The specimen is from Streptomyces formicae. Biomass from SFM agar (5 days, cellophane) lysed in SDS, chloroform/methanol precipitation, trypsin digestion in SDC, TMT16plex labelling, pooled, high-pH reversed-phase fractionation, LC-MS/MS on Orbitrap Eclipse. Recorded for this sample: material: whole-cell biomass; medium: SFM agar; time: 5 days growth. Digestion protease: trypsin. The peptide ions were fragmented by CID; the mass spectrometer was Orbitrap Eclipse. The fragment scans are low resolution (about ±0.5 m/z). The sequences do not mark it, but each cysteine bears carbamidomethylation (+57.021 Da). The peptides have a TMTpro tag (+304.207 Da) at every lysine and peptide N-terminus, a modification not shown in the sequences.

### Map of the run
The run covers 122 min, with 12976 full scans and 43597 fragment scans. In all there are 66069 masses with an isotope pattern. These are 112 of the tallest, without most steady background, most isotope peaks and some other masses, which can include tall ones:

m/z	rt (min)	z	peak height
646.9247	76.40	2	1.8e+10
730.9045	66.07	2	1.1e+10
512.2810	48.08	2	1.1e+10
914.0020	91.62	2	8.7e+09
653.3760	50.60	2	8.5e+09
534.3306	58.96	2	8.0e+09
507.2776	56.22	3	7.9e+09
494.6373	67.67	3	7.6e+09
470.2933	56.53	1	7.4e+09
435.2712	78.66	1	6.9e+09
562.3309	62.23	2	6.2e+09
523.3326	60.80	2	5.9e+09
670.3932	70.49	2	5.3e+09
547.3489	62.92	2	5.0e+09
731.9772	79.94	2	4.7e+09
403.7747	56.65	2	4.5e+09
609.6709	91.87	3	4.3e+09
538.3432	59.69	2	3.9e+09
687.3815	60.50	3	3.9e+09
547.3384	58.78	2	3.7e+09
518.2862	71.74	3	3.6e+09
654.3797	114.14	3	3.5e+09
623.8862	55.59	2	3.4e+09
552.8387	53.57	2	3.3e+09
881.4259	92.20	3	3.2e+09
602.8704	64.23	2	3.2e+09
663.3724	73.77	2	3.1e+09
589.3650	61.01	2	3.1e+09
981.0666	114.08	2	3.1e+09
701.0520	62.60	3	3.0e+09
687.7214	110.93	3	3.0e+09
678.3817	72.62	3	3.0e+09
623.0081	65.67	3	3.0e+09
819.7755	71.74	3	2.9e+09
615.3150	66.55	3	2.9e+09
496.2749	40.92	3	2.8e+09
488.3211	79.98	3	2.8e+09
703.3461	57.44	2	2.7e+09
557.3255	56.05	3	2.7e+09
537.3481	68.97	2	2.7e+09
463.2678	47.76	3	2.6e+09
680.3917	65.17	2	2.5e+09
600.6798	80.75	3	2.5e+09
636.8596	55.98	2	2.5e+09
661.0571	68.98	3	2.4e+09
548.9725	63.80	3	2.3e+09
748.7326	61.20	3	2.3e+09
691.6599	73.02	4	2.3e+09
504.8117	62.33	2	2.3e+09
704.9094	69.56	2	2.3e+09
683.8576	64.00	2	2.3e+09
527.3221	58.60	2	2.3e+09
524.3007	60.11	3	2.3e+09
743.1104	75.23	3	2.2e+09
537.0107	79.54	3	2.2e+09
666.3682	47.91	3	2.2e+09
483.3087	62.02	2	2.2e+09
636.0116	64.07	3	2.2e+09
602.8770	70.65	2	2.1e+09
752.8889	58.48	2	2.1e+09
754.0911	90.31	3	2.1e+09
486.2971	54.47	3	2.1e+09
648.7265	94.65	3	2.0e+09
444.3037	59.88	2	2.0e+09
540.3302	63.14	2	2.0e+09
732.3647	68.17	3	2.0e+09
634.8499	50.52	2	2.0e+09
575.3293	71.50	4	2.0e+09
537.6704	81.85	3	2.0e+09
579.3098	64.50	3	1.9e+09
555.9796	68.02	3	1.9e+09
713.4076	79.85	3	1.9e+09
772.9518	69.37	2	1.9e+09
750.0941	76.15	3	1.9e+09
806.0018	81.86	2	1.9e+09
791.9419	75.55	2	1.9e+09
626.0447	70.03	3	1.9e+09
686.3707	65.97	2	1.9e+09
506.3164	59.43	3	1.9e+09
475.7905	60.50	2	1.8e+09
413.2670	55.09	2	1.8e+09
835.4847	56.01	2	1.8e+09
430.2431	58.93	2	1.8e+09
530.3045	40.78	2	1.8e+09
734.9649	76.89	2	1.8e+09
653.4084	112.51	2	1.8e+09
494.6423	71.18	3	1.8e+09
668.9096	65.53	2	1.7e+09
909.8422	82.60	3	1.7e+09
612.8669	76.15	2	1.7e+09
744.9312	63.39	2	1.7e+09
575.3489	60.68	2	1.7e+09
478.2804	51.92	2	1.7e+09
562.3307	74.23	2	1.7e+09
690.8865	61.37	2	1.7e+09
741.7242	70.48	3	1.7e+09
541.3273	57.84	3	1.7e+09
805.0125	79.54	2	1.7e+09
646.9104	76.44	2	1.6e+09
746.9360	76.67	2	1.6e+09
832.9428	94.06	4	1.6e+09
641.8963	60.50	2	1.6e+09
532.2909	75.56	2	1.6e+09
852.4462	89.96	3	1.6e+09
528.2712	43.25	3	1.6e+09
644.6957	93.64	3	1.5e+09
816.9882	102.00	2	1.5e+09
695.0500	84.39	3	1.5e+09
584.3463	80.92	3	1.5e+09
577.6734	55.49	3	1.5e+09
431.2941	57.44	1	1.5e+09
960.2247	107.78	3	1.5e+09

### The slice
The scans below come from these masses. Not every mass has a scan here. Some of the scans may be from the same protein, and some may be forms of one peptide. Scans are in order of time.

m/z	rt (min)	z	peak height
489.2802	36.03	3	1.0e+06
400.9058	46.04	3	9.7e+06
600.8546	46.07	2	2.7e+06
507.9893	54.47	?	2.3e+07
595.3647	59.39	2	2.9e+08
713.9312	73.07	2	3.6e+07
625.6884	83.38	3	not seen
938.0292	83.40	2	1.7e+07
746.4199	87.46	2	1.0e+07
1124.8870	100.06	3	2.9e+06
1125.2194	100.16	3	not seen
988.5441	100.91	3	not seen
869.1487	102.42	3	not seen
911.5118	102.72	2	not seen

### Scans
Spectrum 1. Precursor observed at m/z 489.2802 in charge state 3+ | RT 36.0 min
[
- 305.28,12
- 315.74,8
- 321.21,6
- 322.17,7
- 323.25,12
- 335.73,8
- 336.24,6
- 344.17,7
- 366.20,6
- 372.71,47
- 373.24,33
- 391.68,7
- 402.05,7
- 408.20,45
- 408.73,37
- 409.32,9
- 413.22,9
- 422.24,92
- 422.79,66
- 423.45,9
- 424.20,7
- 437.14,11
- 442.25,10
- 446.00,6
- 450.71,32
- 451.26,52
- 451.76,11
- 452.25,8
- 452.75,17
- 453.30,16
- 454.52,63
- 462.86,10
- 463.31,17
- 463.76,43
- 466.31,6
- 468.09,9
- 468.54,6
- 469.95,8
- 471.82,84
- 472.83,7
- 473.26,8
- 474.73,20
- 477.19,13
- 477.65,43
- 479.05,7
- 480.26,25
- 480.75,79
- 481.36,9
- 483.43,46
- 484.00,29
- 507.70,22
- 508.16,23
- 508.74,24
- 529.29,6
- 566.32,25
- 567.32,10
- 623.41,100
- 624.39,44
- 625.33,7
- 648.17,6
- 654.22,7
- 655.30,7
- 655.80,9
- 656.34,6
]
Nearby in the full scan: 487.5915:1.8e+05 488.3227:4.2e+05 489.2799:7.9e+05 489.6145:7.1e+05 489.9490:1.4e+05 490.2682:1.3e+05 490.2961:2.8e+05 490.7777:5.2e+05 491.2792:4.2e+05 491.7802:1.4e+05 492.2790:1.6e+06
Fragment annotation:
* 451.26 = y1 +K
* 566.32 = y2 +D
* 623.41 = y3 +G
* 442.25 = b1 +H
* 529.29 = b2 +S
* 344.17 = b4++ +TG
* 372.71 = b5++ +G
* 422.24 = b6++ +V
* 450.71 = b7++ +G
* 508.16 = b8++ +D
* 483.43 = parent-H2O+++
* 567.32 = y2 isotope
* 624.39 = y3 isotope
Interpretation: HSTGGVGDK
ID confidence: very strong, 99%
Close rivals: nothing close

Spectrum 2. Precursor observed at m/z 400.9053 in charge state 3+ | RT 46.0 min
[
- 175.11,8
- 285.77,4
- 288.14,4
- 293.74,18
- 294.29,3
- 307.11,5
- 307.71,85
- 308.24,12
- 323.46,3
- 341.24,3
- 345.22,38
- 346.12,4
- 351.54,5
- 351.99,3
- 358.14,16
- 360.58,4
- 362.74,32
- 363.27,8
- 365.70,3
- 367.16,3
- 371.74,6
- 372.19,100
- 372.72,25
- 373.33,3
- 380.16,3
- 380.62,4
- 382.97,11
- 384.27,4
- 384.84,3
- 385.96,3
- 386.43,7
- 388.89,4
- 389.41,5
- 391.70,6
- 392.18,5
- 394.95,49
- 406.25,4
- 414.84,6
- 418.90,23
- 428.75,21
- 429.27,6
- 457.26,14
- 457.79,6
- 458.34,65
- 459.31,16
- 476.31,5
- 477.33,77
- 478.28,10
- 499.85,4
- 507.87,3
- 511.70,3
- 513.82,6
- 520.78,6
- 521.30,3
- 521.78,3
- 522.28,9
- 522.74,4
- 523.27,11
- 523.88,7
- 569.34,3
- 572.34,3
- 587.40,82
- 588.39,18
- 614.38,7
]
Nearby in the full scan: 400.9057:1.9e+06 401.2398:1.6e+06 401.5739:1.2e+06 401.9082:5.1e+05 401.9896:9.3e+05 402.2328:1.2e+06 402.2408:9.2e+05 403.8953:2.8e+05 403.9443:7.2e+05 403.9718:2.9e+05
Fragment annotation:
* 175.11 = y1 +R
* 288.14 = y2 +I
* 345.22 = y3 +G
* 458.34 = y4 +L
* 587.40 = y5 +E
* 362.74 = y6++ +H
* 406.25 = b1 +T
* 477.33 = b2 +A
* 614.38 = b3 +H
* 307.71 = b3++
* 372.19 = b4++ +E
* 428.75 = b5++ +L
* 457.26 = b6++ +G
* 394.95 = parent-H2O+++
* 478.28 = b2 isotope
* 588.39 = y5 isotope
Interpretation: TAHELGIR
ID confidence: very strong, 99%
Close rivals: nothing close

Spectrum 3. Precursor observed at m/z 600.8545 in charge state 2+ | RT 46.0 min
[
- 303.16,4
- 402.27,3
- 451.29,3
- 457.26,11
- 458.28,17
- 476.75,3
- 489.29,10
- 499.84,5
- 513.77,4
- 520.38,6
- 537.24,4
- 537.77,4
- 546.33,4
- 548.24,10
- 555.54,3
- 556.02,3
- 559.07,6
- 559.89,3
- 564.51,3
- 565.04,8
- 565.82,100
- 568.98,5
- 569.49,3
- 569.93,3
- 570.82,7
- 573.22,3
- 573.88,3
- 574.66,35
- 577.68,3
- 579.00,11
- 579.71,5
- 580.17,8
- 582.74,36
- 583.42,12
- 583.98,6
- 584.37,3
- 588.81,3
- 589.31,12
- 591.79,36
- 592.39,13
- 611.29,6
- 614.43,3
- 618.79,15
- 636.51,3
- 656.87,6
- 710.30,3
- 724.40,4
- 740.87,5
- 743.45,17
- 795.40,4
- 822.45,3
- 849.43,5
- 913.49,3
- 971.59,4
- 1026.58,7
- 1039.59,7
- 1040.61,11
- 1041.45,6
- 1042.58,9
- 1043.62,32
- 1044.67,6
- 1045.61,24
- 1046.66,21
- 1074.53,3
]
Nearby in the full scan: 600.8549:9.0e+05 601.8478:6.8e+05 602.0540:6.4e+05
The same neutral mass as scan 2, in a different charge state and at about the same time. The peaks in common include scan 2's b3, b6++ and y4.
Fragment annotation:
* 458.28 = y4
* 724.40 = y6 +HE
* 795.40 = y7 +A
* 614.43 = b3 +TAH
* 743.45 = b4 +E
* 913.49 = b6 +LG
* 457.26 = b6++
* 1026.58 = b7 +I
* 591.79 = parent-H2O++
Interpretation: TAHELGIR
ID confidence: strong, 90%
Close rivals: nothing close

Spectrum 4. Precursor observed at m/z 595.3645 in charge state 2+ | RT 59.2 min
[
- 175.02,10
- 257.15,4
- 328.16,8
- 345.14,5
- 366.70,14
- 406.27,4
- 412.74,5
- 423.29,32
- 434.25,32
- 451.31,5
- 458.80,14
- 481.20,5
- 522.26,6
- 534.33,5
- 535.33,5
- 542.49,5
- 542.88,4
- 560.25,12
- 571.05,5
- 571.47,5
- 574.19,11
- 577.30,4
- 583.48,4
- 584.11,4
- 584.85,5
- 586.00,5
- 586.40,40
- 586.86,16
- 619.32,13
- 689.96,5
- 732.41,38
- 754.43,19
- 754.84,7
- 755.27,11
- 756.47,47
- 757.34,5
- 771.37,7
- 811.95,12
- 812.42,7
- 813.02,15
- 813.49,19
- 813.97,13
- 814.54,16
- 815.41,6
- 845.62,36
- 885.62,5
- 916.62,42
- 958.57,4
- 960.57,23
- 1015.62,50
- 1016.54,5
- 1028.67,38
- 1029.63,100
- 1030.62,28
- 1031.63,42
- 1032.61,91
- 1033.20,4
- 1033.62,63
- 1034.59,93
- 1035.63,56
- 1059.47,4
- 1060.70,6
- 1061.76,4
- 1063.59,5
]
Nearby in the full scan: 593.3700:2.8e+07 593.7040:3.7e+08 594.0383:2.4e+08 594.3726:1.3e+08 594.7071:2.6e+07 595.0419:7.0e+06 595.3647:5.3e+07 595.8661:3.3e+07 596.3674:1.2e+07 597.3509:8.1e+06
Fragment annotation:
* 175.02 = y1 +R
* 345.14 = y3 +AV
* 571.47 = y5 +LI
* 756.47 = y7 +GQ
* 434.25 = b1 +E
* 619.32 = b3 +GQ
* 732.41 = b4 +L
* 845.62 = b5 +I
* 916.62 = b6 +A
* 1015.62 = b7 +V
* 257.15 = y2-NH3
* 328.16 = y3-NH3
* 406.27 = a1
* 586.40 = parent-H2O++
* 757.34 = y7 isotope
* 1016.54 = b7 isotope
Interpretation: EGQLIAVR
ID confidence: very strong, 99%
Close rivals: nothing close

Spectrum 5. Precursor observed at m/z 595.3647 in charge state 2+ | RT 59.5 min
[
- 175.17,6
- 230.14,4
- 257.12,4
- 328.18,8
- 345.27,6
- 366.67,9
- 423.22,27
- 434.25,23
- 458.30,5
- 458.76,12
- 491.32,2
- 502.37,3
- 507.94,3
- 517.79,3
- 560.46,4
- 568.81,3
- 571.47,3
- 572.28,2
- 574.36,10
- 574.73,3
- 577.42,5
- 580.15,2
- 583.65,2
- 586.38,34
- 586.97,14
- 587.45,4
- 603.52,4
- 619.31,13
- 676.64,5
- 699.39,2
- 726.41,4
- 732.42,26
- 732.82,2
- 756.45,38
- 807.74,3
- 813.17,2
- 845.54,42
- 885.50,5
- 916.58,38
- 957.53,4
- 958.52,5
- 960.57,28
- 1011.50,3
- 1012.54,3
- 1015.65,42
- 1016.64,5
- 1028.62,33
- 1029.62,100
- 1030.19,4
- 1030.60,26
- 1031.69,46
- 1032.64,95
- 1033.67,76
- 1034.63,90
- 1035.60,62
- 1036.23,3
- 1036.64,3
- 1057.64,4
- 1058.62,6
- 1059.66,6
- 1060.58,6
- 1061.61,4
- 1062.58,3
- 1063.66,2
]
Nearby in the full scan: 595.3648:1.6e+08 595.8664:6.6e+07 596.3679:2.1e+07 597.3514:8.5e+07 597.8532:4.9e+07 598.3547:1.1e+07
Same precursor as scan 4 and at about the same time. Shared peaks include scan 4's b4, b5, b6, b7, y1, y3, y5 and y7.
Fragment annotation:
* 175.17 = y1 +R
* 345.27 = y3 +AV
* 458.30 = y4 +I
* 571.47 = y5 +L
* 699.39 = y6 +Q
* 756.45 = y7 +G
* 434.25 = b1 +E
* 491.32 = b2 +G
* 619.31 = b3 +Q
* 732.42 = b4 +L
* 845.54 = b5 +I
* 916.58 = b6 +A
* 1015.65 = b7 +V
* 257.12 = y2-NH3
* 328.18 = y3-NH3
* 586.38 = parent-H2O++
* 1016.64 = b7 isotope
Interpretation: EGQLIAVR
ID confidence: very strong, 99%
Close rivals: nothing close

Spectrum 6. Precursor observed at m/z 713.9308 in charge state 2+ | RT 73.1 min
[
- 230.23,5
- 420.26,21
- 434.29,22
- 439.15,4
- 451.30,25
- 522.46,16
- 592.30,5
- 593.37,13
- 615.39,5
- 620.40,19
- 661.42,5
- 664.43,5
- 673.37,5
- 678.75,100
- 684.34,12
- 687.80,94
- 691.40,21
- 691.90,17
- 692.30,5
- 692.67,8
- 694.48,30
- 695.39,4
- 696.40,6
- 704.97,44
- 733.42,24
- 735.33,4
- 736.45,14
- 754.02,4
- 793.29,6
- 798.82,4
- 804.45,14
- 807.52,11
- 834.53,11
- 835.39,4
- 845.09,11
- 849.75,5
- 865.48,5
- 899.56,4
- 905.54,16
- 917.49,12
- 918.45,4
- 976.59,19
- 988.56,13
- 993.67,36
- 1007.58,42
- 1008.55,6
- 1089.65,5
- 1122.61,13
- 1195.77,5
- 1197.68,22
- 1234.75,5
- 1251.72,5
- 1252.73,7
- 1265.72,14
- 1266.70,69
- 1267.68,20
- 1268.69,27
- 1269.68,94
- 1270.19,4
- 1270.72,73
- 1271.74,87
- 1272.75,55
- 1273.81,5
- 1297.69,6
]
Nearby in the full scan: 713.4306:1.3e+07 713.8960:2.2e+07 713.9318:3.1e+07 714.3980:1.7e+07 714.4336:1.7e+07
Fragment annotation:
* 451.30 = y1 +K
* 522.46 = y2 +A
* 593.37 = y3 +A
* 694.48 = y4 +T
* 807.52 = y5 +L
* 993.67 = y6 +W
* 434.29 = b1 +E
* 620.40 = b2 +W
* 733.42 = b3 +L
* 834.53 = b4 +T
* 905.54 = b5 +A
* 976.59 = b6 +A
* 592.30 = a2
* 704.97 = parent-H2O++
* 695.39 = y4 isotope
* 835.39 = b4 isotope
Interpretation: EWLTAAK
ID confidence: very strong, 99%
Close rivals: nothing close

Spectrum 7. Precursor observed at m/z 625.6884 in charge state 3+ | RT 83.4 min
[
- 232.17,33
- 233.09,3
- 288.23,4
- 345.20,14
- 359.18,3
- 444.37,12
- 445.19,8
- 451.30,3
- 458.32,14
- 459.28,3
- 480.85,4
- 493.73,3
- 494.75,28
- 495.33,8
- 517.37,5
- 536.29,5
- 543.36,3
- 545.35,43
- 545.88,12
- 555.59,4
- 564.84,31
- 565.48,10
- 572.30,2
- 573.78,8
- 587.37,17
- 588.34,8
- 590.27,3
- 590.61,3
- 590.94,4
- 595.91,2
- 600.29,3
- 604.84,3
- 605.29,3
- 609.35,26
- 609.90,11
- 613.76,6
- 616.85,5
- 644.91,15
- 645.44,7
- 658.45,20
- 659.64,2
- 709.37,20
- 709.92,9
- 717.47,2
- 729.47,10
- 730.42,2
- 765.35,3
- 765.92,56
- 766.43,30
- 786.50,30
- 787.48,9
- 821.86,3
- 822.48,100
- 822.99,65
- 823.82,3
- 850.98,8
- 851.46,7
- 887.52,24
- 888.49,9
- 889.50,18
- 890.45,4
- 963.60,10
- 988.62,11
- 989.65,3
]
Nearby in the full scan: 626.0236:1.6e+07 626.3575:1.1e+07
Fragment annotation:
* 232.17 = y2 +GR
* 345.20 = y3 +L
* 458.32 = y4 +I
* 587.37 = y5 +E
* 658.45 = y6 +A
* 729.47 = y7 +A
* 786.50 = y8 +G
* 887.52 = y9 +T
* 444.37 = y9++
* 493.73 = y10++ +V
* 517.37 = b2 +LV
* 717.47 = b4 +AE
* 889.50 = b6 +GD
* 988.62 = b7 +V
* 545.35 = b8++ +T
* 609.35 = b10++ +GA
* 709.37 = b12++ +AE
* 765.92 = b13++ +I
* 822.48 = b14++ +L
* 850.98 = b15++ +G
* 536.29 = b8-H2O++
* 564.84 = b9-H2O++
* 459.28 = y4 isotope
* 659.64 = y6 isotope
* 730.42 = y7 isotope
* 787.48 = y8 isotope
* 888.49 = y9 isotope
* 890.45 = b6 isotope
* 989.65 = b7 isotope
Interpretation: LVAEGDVTGAAEILGR
ID confidence: very strong, 99%
Close rivals: nothing close

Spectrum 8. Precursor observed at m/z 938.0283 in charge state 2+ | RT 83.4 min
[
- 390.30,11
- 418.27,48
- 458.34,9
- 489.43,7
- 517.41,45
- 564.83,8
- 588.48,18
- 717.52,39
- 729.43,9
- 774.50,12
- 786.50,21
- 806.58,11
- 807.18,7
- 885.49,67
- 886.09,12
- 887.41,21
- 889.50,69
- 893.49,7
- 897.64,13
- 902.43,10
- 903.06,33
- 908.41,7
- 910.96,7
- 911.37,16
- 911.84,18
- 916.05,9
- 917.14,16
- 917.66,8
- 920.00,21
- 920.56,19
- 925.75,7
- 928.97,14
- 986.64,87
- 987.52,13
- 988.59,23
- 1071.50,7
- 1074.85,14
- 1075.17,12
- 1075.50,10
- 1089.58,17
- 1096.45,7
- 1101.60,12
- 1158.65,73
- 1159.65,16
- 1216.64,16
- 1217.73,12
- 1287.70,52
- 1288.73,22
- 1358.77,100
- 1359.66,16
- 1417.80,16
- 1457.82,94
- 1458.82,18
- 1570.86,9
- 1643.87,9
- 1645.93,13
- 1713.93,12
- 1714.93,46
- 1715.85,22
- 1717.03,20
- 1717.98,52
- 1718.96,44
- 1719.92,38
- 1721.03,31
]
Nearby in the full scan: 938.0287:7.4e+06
Same neutral mass as scan 7, at another charge and at about the same time. Shared peaks include scan 7's b2, b4, b6, b7, y4, y7, y8 and y9.
Fragment annotation:
* 458.34 = y4
* 729.43 = y7 +AAE
* 786.50 = y8 +G
* 887.41 = y9 +T
* 986.64 = y10 +V
* 1101.60 = y11 +D
* 1158.65 = y12 +G
* 1287.70 = y13 +E
* 1358.77 = y14 +A
* 1457.82 = y15 +V
* 418.27 = b1 +L
* 517.41 = b2 +V
* 588.48 = b3 +A
* 717.52 = b4 +E
* 774.50 = b5 +G
* 889.50 = b6 +D
* 988.59 = b7 +V
* 1089.58 = b8 +T
* 1217.73 = b10 +GA
* 1417.80 = b12 +AE
* 1643.87 = b14 +IL
* 1071.50 = b8-H2O
* 390.30 = a1
* 489.43 = a2
* 928.97 = parent-H2O++
* 987.52 = y10 isotope
* 1159.65 = y12 isotope
* 1359.66 = y14 isotope
* 1458.82 = y15 isotope
Interpretation: LVAEGDVTGAAEILGR
ID confidence: very strong, 99%
Close rivals: nothing close

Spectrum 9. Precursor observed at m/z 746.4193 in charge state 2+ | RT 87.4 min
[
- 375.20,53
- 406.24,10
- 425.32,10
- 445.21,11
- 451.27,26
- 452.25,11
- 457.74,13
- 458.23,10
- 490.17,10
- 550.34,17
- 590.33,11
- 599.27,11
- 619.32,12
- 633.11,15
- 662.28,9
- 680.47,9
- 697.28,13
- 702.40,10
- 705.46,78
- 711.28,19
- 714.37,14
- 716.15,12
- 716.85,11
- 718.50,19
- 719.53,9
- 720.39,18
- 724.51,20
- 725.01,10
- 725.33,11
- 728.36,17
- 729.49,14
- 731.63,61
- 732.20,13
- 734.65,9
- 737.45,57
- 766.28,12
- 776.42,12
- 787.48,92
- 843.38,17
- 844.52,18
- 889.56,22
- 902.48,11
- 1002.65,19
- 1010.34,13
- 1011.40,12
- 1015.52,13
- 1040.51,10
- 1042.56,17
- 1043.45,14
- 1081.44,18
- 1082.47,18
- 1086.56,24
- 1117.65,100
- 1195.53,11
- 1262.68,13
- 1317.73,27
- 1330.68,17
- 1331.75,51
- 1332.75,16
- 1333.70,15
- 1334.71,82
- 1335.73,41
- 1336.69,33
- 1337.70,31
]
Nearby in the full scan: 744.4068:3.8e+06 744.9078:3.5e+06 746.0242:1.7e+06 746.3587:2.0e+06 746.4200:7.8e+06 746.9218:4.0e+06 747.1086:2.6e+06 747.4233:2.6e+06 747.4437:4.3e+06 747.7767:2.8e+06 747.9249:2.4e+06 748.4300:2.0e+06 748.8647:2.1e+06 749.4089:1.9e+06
Fragment annotation:
* 375.20 = y3 +AER
* 490.17 = y4 +D
* 787.48 = y7 +ALL
* 902.48 = y8 +D
* 1015.52 = y9 +L
* 1086.56 = y10 +A
* 406.24 = b1 +T
* 590.33 = b3 +AL
* 705.46 = b4 +D
* 776.42 = b5 +A
* 889.56 = b6 +L
* 1002.65 = b7 +L
* 1117.65 = b8 +D
* 1317.73 = b10 +AE
* 737.45 = parent-H2O++
Interpretation: TALDALLDAER
ID confidence: very strong, 99%
Close rivals: nothing close

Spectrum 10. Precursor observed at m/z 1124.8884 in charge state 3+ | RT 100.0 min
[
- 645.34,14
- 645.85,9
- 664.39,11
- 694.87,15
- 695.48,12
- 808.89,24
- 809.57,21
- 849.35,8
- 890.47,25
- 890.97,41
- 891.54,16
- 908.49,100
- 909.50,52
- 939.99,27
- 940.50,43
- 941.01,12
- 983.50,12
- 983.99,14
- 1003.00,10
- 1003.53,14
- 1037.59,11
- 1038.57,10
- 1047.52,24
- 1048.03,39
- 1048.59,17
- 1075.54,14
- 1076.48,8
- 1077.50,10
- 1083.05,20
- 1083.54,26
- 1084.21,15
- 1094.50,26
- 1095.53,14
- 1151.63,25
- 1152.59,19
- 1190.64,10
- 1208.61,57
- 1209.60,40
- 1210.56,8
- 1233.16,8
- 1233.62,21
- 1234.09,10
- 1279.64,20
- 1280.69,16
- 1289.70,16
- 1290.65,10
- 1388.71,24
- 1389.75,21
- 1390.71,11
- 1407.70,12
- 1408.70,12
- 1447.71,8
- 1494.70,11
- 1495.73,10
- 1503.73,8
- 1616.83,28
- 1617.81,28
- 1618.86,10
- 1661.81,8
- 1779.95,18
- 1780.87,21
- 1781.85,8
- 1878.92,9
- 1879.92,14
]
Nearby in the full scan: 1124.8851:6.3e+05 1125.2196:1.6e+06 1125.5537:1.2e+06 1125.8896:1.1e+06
Fragment annotation:
* 664.39 = y6
* 908.49 = y8 +PF
* 1037.59 = y9 +E
* 1094.50 = y10 +G
* 1151.63 = y11 +G
* 1208.61 = y12 +G
* 1279.64 = y13 +A
* 1407.70 = y15 +GA
* 1494.70 = y16 +S
* 1075.54 = b6
* 1289.70 = b8 +DV
* 1388.71 = b9 +V
* 1503.73 = b10 +D
* 1616.83 = b11 +L
* 1779.95 = b12 +Y
* 1878.92 = b13 +V
* 983.50 = b14++ +S
* 1233.16 = b21++
* 1077.50 = y10-NH3
* 1003.00 = b15-H2O++
* 890.47 = y8-H2O or b12++
* 1047.52 = b16++ or a6
* 1083.05 = b17++ or y22-H2O++
* 1190.64 = b7 or y12-H2O
* 909.50 = y8 isotope
* 1095.53 = y10 isotope
* 1152.59 = y11 isotope
* 1209.60 = y12 isotope
* 1280.69 = y13 isotope
* 1290.65 = b8 isotope
* 1389.75 = b9 isotope
* 1408.70 = y15 isotope
* 1495.73 = y16 isotope
* 1617.81 = b11 isotope
* 1780.87 = b12 isotope
Interpretation: TYDYEVDVVDLYVSGAAGGGEPFSSTLTR
ID confidence: very strong, 99%
Close rivals: nothing close

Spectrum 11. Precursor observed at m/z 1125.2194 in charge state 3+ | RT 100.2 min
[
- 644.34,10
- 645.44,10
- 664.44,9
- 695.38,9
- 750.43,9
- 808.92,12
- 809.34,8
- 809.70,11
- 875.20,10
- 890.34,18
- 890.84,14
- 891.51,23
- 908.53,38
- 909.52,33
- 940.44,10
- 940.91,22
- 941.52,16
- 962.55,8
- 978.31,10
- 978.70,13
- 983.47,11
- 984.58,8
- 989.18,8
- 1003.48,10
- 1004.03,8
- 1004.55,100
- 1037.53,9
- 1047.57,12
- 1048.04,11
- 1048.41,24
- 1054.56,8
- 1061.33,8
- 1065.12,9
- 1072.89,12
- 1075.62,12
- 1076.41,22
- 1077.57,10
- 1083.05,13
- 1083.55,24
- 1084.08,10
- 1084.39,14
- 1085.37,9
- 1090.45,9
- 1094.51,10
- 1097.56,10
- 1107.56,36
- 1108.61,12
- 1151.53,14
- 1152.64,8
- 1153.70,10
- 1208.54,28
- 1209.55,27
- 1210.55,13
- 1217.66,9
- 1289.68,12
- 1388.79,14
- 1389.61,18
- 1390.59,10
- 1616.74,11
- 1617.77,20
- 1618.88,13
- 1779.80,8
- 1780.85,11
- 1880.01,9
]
Fragment annotation:
* 664.44 = y6
* 908.53 = y8 +PF
* 1037.53 = y9 +E
* 1094.51 = y10 +G
* 1151.53 = y11 +G
* 1208.54 = y12 +G
* 1075.62 = b6
* 1289.68 = b8 +DV
* 1388.79 = b9 +V
* 1616.74 = b11 +DL
* 1779.80 = b12 +Y
* 983.47 = b14++ +VS
* 891.51 = y8-NH3
* 1047.57 = b16++ or a6
* 1083.05 = b17++ or y22-H2O++
* 1389.61 = b24-H2O++ or y15-H2O
* 1152.64 = y11 isotope
* 1780.85 = b12 isotope
Interpretation: TYDYEVDVVDLYVSGAAGGGEPFSSTLTR selected as M+1
ID confidence: strong, 90%
Close rivals: nothing close

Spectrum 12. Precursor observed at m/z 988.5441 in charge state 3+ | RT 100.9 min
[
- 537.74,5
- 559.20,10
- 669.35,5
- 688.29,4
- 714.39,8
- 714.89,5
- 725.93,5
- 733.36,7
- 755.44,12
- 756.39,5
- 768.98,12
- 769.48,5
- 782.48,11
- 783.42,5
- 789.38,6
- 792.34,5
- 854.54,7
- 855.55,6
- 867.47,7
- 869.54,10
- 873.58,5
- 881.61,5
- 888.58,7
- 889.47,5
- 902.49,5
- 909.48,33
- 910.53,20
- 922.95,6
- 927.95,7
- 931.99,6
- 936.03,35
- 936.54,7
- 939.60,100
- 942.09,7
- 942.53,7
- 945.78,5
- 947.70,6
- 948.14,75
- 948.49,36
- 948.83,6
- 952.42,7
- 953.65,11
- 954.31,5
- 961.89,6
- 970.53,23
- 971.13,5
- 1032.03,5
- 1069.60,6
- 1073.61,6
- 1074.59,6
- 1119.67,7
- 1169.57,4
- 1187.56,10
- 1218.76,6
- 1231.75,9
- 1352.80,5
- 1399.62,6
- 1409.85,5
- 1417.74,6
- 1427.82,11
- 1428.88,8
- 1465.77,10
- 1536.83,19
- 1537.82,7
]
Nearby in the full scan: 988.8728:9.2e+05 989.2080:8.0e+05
Fragment annotation:
* 782.48 = y8
* 869.54 = y9 +S
* 1073.61 = y11 +GF
* 1231.75 = y13 +GT
* 1427.82 = y15 +PV
* 714.39 = y15++
* 1074.59 = b8
* 1352.80 = b10 +YD
* 1465.77 = b11 +I
* 1536.83 = b12 +A
* 768.98 = b12++
* 1409.85 = y15-H2O
* 783.42 = y8 isotope
* 1428.88 = y15 isotope
* 1537.82 = b12 isotope
Interpretation: ALQSLEGAYDIAPVGTGFSPGAIVLGR
ID confidence: strong, 90%
Close rivals: nothing close

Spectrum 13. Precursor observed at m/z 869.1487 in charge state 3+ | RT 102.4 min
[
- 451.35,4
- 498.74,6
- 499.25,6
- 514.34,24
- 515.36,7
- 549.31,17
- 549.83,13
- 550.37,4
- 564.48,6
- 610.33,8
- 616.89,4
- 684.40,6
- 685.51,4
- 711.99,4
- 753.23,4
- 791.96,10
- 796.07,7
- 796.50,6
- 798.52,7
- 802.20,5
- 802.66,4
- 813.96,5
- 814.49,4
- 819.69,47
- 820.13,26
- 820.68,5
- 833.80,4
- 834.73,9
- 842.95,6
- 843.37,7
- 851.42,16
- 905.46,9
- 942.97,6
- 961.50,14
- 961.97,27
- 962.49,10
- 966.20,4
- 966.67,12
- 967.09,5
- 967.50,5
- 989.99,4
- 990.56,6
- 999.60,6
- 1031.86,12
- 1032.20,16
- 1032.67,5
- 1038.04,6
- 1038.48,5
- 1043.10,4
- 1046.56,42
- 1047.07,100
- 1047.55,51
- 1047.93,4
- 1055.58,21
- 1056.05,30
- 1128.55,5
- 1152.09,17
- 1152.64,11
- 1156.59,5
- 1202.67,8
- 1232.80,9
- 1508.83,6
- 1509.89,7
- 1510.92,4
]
Fragment annotation:
* 514.34 = y5
* 684.40 = y7 +GL
* 1508.83 = y15
* 610.33 = b3 +HAP
* 498.74 = b6++ +TVW
* 549.31 = b7++ +T
* 905.46 = b14++
* 961.97 = b15++ +I
* 1046.56 = b17++ +GL
* 1152.09 = b19++ +PL
* 515.36 = y5 isotope
* 1509.89 = y15 isotope
Interpretation: HAPTVWTPGSLNNEIGLPLTAL
ID confidence: strong, 85%
Close rivals: nothing close

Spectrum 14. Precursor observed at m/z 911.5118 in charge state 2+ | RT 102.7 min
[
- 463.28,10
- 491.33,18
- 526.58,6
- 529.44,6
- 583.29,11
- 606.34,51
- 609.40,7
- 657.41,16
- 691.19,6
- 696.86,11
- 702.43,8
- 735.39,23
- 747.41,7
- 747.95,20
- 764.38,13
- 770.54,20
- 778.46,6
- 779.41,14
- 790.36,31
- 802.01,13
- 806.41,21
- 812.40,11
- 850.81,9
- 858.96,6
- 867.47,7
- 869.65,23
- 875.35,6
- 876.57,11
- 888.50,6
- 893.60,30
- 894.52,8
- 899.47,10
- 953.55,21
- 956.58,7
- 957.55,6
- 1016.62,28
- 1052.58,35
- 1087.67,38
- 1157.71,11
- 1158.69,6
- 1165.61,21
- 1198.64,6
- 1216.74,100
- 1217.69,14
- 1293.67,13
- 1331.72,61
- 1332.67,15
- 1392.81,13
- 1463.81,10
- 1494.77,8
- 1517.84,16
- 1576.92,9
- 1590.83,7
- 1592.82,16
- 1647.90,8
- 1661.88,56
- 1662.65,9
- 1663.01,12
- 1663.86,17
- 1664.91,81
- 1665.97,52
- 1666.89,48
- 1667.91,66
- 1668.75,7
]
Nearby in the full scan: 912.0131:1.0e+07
Fragment annotation:
* 529.44 = y5
* 657.41 = y6 +Q
* 770.54 = y7 +L
* 869.65 = y8 +V
* 1016.62 = y9 +F
* 1087.67 = y10 +A
* 1216.74 = y11 +E
* 1331.72 = y12 +D
* 491.33 = b1 +W
* 606.34 = b2 +D
* 735.39 = b3 +E
* 806.41 = b4 +A
* 953.55 = b5 +F
* 1052.58 = b6 +V
* 1165.61 = b7 +L
* 1293.67 = b8 +Q
* 1392.81 = b9 +V
* 1463.81 = b10 +A
* 1576.92 = b11 +L
* 1647.90 = b12 +A
* 1198.64 = y11-H2O
* 463.28 = a1
* 778.46 = a4
* 1217.69 = y11 isotope
* 1332.67 = y12 isotope
Interpretation: WDEAFVLQVALAR
ID confidence: very strong, 99%
Close rivals: nothing close

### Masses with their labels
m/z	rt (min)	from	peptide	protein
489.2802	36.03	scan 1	HSTGGVGDK	Thymidine phosphorylase (A0A291QEA3)
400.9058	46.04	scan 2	TAHELGIR	FO synthase (A0A291Q9Z5)
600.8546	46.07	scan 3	TAHELGIR	FO synthase (A0A291Q9Z5)
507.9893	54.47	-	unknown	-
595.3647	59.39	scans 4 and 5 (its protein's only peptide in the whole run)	EGQLIAVR	Putative regulatory protein (A0A291Q6H1) (rests on one peptide)
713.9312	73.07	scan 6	EWLTAAK	FO synthase (A0A291Q9Z5)
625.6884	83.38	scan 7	LVAEGDVTGAAEILGR	Riboflavin biosynthesis protein (A0A291QHB0)
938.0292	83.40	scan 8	LVAEGDVTGAAEILGR	Riboflavin biosynthesis protein (A0A291QHB0)
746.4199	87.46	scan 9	TALDALLDAER	Probable DNA 3'-5' helicase RecG (A0A291QH50)
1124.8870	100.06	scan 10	TYDYEVDVVDLYVSGAAGGGEPFSSTLTR	Riboflavin biosynthesis protein (A0A291QHB0)
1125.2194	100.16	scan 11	TYDYEVDVVDLYVSGAAGGGEPFSSTLTR selected as M+1	Riboflavin biosynthesis protein (A0A291QHB0)
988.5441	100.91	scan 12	ALQSLEGAYDIAPVGTGFSPGAIVLGR	Thymidine phosphorylase (A0A291QEA3)
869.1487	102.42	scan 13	HAPTVWTPGSLNNEIGLPLTAL	murF
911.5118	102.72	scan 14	WDEAFVLQVALAR	Probable DNA 3'-5' helicase RecG (A0A291QH50)

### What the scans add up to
- Scans 1 and 12: 2 peptides of Thymidine phosphorylase (KY5_5023, A0A291QEA3). These scans cover residues 82-90 and 397-423 of its 425 residues.
- Scans 2, 3 and 6: 2 peptides of FO synthase (KY5_3501c, A0A291Q9Z5). These scans cover residues 642-648 and 687-694 of its 869 residues.
- Scans 7, 8, 10 and 11: 2 peptides of Riboflavin biosynthesis protein (KY5_5856, A0A291QHB0). These scans cover residues 145-173 and 175-190 of its 316 residues.
- Scans 9 and 14: 2 peptides of Probable DNA 3'-5' helicase RecG (KY5_5747, A0A291QH50). These scans cover residues 228-240 and 1064-1074 of its 1081 residues.